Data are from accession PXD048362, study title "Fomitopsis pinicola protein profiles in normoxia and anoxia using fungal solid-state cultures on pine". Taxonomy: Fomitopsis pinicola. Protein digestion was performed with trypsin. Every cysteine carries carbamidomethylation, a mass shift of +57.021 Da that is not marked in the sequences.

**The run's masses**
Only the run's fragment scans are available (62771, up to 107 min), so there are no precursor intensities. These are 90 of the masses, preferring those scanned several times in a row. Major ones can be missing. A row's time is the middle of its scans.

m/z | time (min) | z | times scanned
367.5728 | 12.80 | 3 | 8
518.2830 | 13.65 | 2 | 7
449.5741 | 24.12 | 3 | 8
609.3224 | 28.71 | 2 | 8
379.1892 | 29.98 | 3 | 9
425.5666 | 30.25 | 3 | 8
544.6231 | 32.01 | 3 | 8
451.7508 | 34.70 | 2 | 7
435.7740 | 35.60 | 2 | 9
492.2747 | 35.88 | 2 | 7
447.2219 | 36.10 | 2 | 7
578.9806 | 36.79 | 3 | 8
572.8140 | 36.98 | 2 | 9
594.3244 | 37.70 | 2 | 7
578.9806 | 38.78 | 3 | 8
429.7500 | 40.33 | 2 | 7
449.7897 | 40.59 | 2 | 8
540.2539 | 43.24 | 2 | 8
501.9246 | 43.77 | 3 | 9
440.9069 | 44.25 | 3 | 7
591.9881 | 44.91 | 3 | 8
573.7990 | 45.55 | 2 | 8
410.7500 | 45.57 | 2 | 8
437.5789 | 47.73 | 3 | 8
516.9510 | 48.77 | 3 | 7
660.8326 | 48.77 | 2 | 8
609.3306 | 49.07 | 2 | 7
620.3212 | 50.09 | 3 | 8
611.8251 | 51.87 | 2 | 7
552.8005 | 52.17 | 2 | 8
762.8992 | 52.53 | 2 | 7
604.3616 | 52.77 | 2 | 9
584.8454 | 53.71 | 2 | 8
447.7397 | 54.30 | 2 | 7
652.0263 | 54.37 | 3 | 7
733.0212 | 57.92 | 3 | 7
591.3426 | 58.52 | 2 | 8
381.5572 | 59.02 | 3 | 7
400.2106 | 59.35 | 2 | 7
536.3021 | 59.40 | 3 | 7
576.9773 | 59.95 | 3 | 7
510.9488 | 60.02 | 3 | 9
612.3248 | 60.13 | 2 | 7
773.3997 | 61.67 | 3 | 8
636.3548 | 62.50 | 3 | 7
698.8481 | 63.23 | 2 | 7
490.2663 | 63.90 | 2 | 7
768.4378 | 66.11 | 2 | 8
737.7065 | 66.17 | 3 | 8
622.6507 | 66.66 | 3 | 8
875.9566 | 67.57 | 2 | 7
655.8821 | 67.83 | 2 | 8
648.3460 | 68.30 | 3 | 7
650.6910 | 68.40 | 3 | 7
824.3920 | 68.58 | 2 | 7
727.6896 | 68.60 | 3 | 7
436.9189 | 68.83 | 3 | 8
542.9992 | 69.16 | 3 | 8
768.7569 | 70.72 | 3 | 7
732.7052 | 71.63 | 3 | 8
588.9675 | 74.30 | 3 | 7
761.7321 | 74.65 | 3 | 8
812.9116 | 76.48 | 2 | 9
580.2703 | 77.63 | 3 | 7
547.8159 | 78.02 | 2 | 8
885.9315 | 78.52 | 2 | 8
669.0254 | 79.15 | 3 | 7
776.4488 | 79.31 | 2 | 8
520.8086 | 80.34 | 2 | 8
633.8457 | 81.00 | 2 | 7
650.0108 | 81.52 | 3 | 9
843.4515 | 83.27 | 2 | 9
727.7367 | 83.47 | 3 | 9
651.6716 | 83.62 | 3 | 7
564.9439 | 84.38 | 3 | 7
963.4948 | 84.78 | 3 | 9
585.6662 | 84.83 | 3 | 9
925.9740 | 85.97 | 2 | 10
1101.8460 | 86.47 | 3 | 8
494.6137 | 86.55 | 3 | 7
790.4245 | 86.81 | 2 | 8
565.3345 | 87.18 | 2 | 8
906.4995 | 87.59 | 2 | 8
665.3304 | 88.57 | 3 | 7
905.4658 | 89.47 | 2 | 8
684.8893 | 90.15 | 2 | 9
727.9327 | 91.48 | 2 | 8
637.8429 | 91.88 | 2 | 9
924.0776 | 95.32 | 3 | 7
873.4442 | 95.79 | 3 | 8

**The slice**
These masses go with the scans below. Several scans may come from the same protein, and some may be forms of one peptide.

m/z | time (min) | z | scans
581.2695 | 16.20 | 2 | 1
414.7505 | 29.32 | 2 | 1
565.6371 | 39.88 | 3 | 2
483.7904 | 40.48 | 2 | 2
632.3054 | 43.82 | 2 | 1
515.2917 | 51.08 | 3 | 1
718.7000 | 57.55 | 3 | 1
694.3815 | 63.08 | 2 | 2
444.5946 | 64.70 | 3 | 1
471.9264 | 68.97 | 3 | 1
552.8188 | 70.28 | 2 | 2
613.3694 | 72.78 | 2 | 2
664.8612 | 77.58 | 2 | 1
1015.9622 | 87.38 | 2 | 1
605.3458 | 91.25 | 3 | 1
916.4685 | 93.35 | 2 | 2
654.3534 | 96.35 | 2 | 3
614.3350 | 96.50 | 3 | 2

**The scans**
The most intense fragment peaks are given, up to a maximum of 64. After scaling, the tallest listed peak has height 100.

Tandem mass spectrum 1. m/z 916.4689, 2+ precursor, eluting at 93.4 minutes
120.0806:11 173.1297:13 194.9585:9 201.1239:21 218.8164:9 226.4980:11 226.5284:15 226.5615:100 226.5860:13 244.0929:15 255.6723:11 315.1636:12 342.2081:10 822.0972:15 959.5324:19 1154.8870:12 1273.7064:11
Peak assignments: 173.1297 -> a2 | 201.1239 -> b2 | 315.1636 -> b3 | 959.5324 -> y9 | 1273.7064 -> y12
Leading candidate: SLNEDSNIDEVVASLVK
Est. probability: 0.90
Other contenders: n/a
From: J domain-containing protein (FOMPIDRAFT_1163660, S8E3M0, Fomitopsis schrenkii)

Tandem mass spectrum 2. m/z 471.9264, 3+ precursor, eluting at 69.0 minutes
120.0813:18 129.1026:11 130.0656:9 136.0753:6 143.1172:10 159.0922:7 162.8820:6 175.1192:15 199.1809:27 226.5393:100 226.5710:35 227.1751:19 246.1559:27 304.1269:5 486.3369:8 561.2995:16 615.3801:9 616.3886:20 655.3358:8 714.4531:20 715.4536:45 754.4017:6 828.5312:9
Peak assignments: 159.0922 -> imm W | 175.1192 -> y1 | 246.1559 -> y2 | 561.2995 -> y5 | 655.3358 -> b5 | 754.4017 -> b6
Leading candidate: KPGWWVVLSDAR
Est. probability: 0.90
Other contenders: n/a
From: J domain-containing protein (FOMPIDRAFT_1163660, S8E3M0, Fomitopsis schrenkii)

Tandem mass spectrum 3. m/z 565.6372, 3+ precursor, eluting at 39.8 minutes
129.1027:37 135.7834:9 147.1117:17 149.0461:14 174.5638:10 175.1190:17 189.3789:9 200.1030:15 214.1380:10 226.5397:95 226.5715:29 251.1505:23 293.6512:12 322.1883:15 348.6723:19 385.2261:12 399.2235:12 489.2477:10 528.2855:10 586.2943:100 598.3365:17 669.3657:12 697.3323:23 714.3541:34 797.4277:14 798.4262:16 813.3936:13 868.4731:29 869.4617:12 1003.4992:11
Peak assignments: 175.1190 -> y1 | 200.1030 -> int. AQ | 251.1505 -> b2 | 293.6512 -> y5++ | 322.1883 -> b3 | 348.6723 -> y6-H2O++ | 399.2235 -> b7++ | 489.2477 -> y4 | 586.2943 -> y5 | 598.3365 -> b5 | 669.3657 -> b6 | 697.3323 -> y6-NH3 | 714.3541 -> y6 | 797.4277 -> b7 | 868.4731 -> b8
Leading candidate: LHAYLAQAIQPGQER
Est. probability: 0.99
Other contenders: n/a
From: J domain-containing protein (FOMPIDRAFT_1163660, S8E3M0, Fomitopsis schrenkii)

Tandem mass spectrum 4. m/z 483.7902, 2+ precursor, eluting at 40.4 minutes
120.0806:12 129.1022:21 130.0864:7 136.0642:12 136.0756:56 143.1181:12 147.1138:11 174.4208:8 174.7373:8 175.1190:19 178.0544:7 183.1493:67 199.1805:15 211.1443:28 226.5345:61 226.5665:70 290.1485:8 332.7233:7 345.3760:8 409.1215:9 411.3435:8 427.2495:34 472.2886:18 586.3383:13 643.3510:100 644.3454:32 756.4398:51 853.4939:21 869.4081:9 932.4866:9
Peak assignments: 175.1190 -> y1 | 183.1493 -> a2 | 211.1443 -> b2 | 427.2495 -> y8++ | 472.2886 -> y4 | 586.3383 -> y5 | 643.3510 -> y6 | 756.4398 -> y7 | 853.4939 -> y8
Leading candidate: LPIGNPSLR
Est. probability: 0.99
Other contenders: n/a
From: J domain-containing protein (FOMPIDRAFT_1163660, S8E3M0, Fomitopsis schrenkii)

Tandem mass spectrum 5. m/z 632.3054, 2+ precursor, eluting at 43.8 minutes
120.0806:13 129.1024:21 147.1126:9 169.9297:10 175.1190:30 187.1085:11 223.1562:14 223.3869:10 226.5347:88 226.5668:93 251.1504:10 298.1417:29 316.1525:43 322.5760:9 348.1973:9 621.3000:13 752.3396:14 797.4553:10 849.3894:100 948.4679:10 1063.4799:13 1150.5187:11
Peak assignments: 175.1190 -> y1 | 298.1417 -> b3-H2O | 316.1525 -> b3 | 621.3000 -> y5 | 752.3396 -> y6 | 849.3894 -> y7 | 948.4679 -> y8 | 1063.4799 -> y9 | 1150.5187 -> y10
Leading candidate: ISDVPMGPEYR
Est. probability: 0.99
Other contenders: n/a
From: J domain-containing protein (FOMPIDRAFT_1163660, S8E3M0, Fomitopsis schrenkii)

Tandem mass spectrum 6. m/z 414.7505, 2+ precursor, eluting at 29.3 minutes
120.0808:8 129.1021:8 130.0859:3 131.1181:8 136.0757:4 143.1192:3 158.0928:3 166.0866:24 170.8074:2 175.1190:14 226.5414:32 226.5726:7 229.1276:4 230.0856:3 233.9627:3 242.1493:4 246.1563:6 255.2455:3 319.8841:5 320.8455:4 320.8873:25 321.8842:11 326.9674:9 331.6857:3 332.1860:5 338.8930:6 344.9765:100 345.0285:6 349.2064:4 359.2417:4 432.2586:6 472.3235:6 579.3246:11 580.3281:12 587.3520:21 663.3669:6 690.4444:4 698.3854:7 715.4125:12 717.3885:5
Peak assignments: 158.0928 -> y1-NH3 | 175.1190 -> y1 | 229.1276 -> y2-NH3 | 242.1493 -> b2 | 246.1563 -> y2 | 349.2064 -> y6-H2O++ | 359.2417 -> y3 | 472.3235 -> y4 | 587.3520 -> y5 | 698.3854 -> y6-NH3 | 715.4125 -> y6
Leading candidate: IQDIIAR
Est. probability: 0.98
Other contenders: n/a
From: Coatomer subunit delta (FOMPIDRAFT_1142261, S8EEF8, Fomitopsis schrenkii)

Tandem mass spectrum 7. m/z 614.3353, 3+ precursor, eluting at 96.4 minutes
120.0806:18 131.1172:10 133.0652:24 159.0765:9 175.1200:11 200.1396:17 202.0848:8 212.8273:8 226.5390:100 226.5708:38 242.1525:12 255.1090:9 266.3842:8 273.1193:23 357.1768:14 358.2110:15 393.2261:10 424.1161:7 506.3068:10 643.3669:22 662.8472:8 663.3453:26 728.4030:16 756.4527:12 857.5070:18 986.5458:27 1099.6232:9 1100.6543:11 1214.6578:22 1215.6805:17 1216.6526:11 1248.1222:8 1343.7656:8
Peak assignments: 120.0806 -> imm F | 159.0765 -> b2 | 175.1200 -> y1 | 202.0848 -> int. SN | 242.1525 -> int. LQ | 255.1090 -> b3-H2O | 273.1193 -> b3 | 357.1768 -> int. LQD | 393.2261 -> y3 | 506.3068 -> y4 | 643.3669 -> y5 | 662.8472 -> y11-H2O++ | 663.3453 -> y11-NH3++ | 728.4030 -> y12++ | 756.4527 -> y6 | 857.5070 -> y7 | 986.5458 -> y8 | 1099.6232 -> y9 | 1214.6578 -> y10
Leading candidate: ASNILQDIETLHLFAR
Est. probability: 0.99
Other contenders: n/a
From: Coatomer subunit delta (FOMPIDRAFT_1142261, S8EEF8, Fomitopsis schrenkii)

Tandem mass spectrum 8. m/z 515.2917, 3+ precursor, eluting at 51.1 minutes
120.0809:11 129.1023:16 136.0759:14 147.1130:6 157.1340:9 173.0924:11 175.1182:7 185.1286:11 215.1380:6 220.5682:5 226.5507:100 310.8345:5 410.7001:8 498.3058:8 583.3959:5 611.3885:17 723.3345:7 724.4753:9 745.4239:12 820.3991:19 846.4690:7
Peak assignments: 136.0759 -> imm Y | 175.1182 -> y1 | 410.7001 -> y7++ | 498.3058 -> b4 | 583.3959 -> a5 | 611.3885 -> b5 | 723.3345 -> y6 | 724.4753 -> b6 | 820.3991 -> y7
Leading candidate: RLVELIPGQYEAR
Est. probability: 0.90
Other contenders: n/a
From: J domain-containing protein (FOMPIDRAFT_1163660, S8E3M0, Fomitopsis schrenkii)

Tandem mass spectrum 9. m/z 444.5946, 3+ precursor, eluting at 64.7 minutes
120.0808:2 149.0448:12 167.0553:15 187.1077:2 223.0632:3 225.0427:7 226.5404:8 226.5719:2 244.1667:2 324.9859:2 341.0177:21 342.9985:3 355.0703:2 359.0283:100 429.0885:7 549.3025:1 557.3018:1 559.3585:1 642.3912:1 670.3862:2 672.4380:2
Peak assignments: 120.0808 -> imm F | 244.1667 -> y2 | 549.3025 -> y5 | 557.3018 -> b5 | 642.3912 -> a6 | 670.3862 -> b6
Leading candidate: ARIESLLASFPK
Est. probability: 0.90
Other contenders: n/a
From: Coatomer subunit delta (FOMPIDRAFT_1142261, S8EEF8, Fomitopsis schrenkii)

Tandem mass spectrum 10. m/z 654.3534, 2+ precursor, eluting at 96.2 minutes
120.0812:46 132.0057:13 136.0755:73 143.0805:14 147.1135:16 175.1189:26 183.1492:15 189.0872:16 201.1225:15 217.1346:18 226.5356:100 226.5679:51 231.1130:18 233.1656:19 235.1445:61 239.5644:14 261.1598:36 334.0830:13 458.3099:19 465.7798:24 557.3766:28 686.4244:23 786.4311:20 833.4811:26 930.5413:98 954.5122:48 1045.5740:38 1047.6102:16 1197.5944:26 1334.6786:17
Peak assignments: 120.0812 -> imm F | 136.0755 -> imm Y | 175.1189 -> y1 | 235.1445 -> a2 | 458.3099 -> y4 | 465.7798 -> y8++ | 557.3766 -> y5 | 686.4244 -> y6 | 833.4811 -> y7 | 930.5413 -> y8 | 1045.5740 -> y9
Leading candidate: VYDPFEVLGLR
Est. probability: 0.99
Other contenders: n/a
From: J domain-containing protein (FOMPIDRAFT_1163660, S8E3M0, Fomitopsis schrenkii)

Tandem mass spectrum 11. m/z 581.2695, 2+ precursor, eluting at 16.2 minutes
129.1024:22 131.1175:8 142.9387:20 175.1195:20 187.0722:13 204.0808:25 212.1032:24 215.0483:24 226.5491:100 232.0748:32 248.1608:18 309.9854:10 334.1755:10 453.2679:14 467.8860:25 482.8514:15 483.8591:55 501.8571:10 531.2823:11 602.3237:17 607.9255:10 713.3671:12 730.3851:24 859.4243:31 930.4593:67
Peak assignments: 175.1195 -> y1 | 204.0808 -> a2 | 232.0748 -> b2 | 531.2823 -> y4 | 602.3237 -> y5 | 730.3851 -> y6 | 859.4243 -> y7 | 930.4593 -> y8
Leading candidate: ACAEQAENIR
Est. probability: 0.99
Other contenders: n/a
From: J domain-containing protein (FOMPIDRAFT_1163660, S8E3M0, Fomitopsis schrenkii)

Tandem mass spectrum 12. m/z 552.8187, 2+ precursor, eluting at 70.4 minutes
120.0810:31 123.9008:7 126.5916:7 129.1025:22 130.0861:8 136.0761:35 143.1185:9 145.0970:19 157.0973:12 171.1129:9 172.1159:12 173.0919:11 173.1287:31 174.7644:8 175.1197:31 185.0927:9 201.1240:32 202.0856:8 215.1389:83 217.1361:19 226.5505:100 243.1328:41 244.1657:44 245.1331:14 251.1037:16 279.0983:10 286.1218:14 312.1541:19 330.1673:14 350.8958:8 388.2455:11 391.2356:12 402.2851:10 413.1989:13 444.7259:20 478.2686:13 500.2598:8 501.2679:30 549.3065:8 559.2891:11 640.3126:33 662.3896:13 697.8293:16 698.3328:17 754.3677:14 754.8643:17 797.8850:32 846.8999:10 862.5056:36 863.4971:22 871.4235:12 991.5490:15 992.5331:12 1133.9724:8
Relative to scan 9, this peptide measures about 227.14 Da lighter. Shared peaks include scan 9's y2 and y5. Moved by the same mass: that scan's b5 to 330.1673 (b3 here).
Peak assignments: 120.0810 -> imm F | 129.1025 -> y1-H2O | 130.0861 -> y1-NH3 | 215.1389 -> a2 | 243.1328 -> b2 | 244.1657 -> y2 | 312.1541 -> b3-H2O | 330.1673 -> b3 | 391.2356 -> y3 | 478.2686 -> y4 | 549.3065 -> y5 | 662.3896 -> y6 | 862.5056 -> y8 | 991.5490 -> y9
Leading candidate: IESLLASFPK
Est. probability: 0.99
Other contenders: n/a
From: Coatomer subunit delta (FOMPIDRAFT_1142261, S8EEF8, Fomitopsis schrenkii)

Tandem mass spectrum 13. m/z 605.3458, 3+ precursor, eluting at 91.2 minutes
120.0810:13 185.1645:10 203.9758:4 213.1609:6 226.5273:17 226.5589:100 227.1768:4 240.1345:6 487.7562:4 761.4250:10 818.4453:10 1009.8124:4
Peak assignments: 120.0810 -> imm F | 185.1645 -> a2 | 213.1609 -> b2 | 240.1345 -> int. APA | 761.4250 -> y6 | 818.4453 -> y7
Leading candidate: IVLAPAAVNFGPELQFK
Est. probability: 0.60
Other contenders: n/a
From: Coatomer subunit delta (FOMPIDRAFT_1142261, S8EEF8, Fomitopsis schrenkii), if the peptide is right

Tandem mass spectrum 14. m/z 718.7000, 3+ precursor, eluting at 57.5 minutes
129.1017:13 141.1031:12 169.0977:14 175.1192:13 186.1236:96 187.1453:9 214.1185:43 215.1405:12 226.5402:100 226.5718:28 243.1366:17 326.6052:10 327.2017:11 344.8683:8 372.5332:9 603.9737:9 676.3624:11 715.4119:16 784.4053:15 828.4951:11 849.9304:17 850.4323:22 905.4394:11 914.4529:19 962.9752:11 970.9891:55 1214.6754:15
Peak assignments: 175.1192 -> y1 | 186.1236 -> a2 | 214.1185 -> b2 | 215.1405 -> int. LE-CO | 243.1366 -> int. LE | 327.2017 -> b3 | 676.3624 -> y11++ | 715.4119 -> y6 | 784.4053 -> y13++ | 828.4951 -> y7 | 849.9304 -> y14++ | 850.4323 -> y14++ isotope | 905.4394 -> y15-H2O++ | 914.4529 -> y15++ | 970.9891 -> y16++ | 1214.6754 -> y10
Leading candidate: NVLEMESHEEKIQDIIAR
Est. probability: 0.99
Other contenders: n/a
From: Coatomer subunit delta (FOMPIDRAFT_1142261, S8EEF8, Fomitopsis schrenkii)

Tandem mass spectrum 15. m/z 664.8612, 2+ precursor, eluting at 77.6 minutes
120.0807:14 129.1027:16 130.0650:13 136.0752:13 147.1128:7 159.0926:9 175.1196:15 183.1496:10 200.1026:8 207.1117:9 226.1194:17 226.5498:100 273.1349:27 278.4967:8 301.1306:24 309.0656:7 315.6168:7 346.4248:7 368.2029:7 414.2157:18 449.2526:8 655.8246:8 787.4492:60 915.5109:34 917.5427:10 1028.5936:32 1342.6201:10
Peak assignments: 159.0926 -> imm W | 175.1196 -> y1 | 226.1194 -> int. QP | 273.1349 -> a2 | 301.1306 -> b2 | 414.2157 -> b3 | 449.2526 -> y8-H2O++ | 787.4492 -> y7 | 915.5109 -> y8 | 1028.5936 -> y9
Leading candidate: NWLQPTLAVMR
Est. probability: 0.90
Other contenders: n/a
From: J domain-containing protein (FOMPIDRAFT_1163660, S8E3M0, Fomitopsis schrenkii)

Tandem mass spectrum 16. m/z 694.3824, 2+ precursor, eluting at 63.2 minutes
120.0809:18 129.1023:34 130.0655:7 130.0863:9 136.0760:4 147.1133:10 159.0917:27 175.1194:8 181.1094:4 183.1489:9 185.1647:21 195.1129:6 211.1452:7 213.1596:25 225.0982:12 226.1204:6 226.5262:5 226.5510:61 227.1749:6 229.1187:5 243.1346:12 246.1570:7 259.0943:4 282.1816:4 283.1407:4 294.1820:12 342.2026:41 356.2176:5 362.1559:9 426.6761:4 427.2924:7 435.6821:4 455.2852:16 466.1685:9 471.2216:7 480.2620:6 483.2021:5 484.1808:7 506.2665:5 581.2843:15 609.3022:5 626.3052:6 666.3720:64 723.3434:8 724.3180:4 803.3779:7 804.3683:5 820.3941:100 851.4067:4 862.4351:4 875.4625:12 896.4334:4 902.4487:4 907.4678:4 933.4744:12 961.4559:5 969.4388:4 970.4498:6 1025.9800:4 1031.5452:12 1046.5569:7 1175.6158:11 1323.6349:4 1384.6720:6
Relative to scan 8, this peptide measures about 156.10 Da lighter. The peaks in common include scan 8's y1, y6 and y7. Shifted by that mass: that scan's b4 to 342.2026 (b3 here), b5 to 455.2852 (b4 here).
Peak assignments: 136.0760 -> imm Y | 175.1194 -> y1 | 185.1647 -> a2 | 213.1596 -> b2 | 246.1570 -> y2 | 283.1407 -> int. PGQ | 342.2026 -> b3 | 356.2176 -> int. ELI | 427.2924 -> a4 | 455.2852 -> b4 | 723.3434 -> y6 | 803.3779 -> y7-NH3 | 820.3941 -> y7 | 933.4744 -> y8 | 1046.5569 -> y9 | 1175.6158 -> y10
Leading candidate: LVELIPGQYEAR
Est. probability: 0.99
Other contenders: n/a
From: J domain-containing protein (FOMPIDRAFT_1163660, S8E3M0, Fomitopsis schrenkii)

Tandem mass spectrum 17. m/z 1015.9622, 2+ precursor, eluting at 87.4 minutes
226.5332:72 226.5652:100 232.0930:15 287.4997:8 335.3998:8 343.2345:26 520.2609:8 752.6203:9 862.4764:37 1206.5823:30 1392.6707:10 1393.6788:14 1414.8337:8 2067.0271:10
Peak assignments: 232.0930 -> b3 | 343.2345 -> y3 | 862.4764 -> y8 | 1206.5823 -> y12 | 1392.6707 -> y14 | 1393.6788 -> y14 isotope
Leading candidate: SGSMEFSVGGDDPGAFFPVK
Est. probability: 0.90
Other contenders: n/a
From: Coatomer subunit delta (FOMPIDRAFT_1142261, S8EEF8, Fomitopsis schrenkii)

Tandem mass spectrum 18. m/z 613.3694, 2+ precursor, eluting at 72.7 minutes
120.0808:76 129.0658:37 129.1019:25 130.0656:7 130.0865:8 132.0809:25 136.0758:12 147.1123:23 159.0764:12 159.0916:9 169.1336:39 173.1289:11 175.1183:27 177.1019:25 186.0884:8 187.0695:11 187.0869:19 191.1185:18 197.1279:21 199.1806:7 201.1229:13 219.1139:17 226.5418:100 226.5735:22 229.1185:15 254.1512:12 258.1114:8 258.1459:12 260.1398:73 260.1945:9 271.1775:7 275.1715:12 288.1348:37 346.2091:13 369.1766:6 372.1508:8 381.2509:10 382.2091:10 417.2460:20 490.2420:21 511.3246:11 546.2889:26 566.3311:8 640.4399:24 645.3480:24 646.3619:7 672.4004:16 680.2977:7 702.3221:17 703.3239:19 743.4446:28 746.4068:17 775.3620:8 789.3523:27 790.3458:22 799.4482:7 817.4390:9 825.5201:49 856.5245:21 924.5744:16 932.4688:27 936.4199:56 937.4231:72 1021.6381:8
Peak assignments: 120.0808 -> imm F | 129.1019 -> y1-H2O | 130.0865 -> y1-NH3 | 147.1123 -> y1 | 177.1019 -> a2 | 187.0869 -> b2-H2O | 260.1945 -> y2 | 511.3246 -> y10++ | 640.4399 -> y6 | 825.5201 -> y8 | 924.5744 -> y9 | 1021.6381 -> y10
Leading candidate: GFPVGQPLAVLK
Est. probability: 0.99
Other contenders: n/a
From: Coatomer subunit delta (FOMPIDRAFT_1142261, S8EEF8, Fomitopsis schrenkii)
Probable co-eluting peptide: TWFSPDWER/2 at m/z 612.28, with 175.1183 -> y1 | 288.1348 -> b2 | 490.2420 -> y3 | 702.3221 -> y5 | 789.3523 -> y6 | 936.4199 -> y7

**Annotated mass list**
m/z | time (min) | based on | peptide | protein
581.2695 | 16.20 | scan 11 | ACAEQAENIR | J domain-containing protein (S8E3M0)
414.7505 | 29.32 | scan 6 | IQDIIAR | Coatomer subunit delta (S8EEF8)
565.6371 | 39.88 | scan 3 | LHAYLAQAIQPGQER | J domain-containing protein (S8E3M0)
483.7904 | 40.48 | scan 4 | LPIGNPSLR | J domain-containing protein (S8E3M0)
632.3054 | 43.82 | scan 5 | ISDVPMGPEYR | J domain-containing protein (S8E3M0)
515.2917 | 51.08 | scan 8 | RLVELIPGQYEAR | J domain-containing protein (S8E3M0)
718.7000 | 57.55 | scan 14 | NVLEMESHEEKIQDIIAR | Coatomer subunit delta (S8EEF8)
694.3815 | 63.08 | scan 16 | LVELIPGQYEAR | J domain-containing protein (S8E3M0)
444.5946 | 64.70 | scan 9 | ARIESLLASFPK | Coatomer subunit delta (S8EEF8)
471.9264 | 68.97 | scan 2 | KPGWWVVLSDAR | J domain-containing protein (S8E3M0)
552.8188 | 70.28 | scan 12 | IESLLASFPK | Coatomer subunit delta (S8EEF8)
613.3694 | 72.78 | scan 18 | GFPVGQPLAVLK | Coatomer subunit delta (S8EEF8)
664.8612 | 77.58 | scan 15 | NWLQPTLAVMR | J domain-containing protein (S8E3M0)
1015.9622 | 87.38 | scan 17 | SGSMEFSVGGDDPGAFFPVK | Coatomer subunit delta (S8EEF8)
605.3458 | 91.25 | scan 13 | IVLAPAAVNFGPELQFK (uncertain) | Coatomer subunit delta (S8EEF8), if the peptide is right
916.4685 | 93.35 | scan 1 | SLNEDSNIDEVVASLVK | J domain-containing protein (S8E3M0)
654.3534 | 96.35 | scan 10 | VYDPFEVLGLR | J domain-containing protein (S8E3M0)
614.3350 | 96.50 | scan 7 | ASNILQDIETLHLFAR | Coatomer subunit delta (S8EEF8)

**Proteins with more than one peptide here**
- Scans 1, 2, 3, 4, 5, 8, 10, 11, 15 and 16: 10 peptides of J domain-containing protein (FOMPIDRAFT_1163660, S8E3M0, Fomitopsis schrenkii). These scans cover residues 49-58, 100-110, 241-257, 295-307, 321-329, 354-379, 521-532 and 543-553 of its 659 residues.
- Scans 6, 7, 9, 12, 14, 17 and 18: 7 peptides of Coatomer subunit delta (FOMPIDRAFT_1142261, S8EEF8, Fomitopsis schrenkii). These scans cover residues 27-38, 73-88, 132-149, 372-383 and 471-490 of its 532 residues. Scan 13 may belong here too.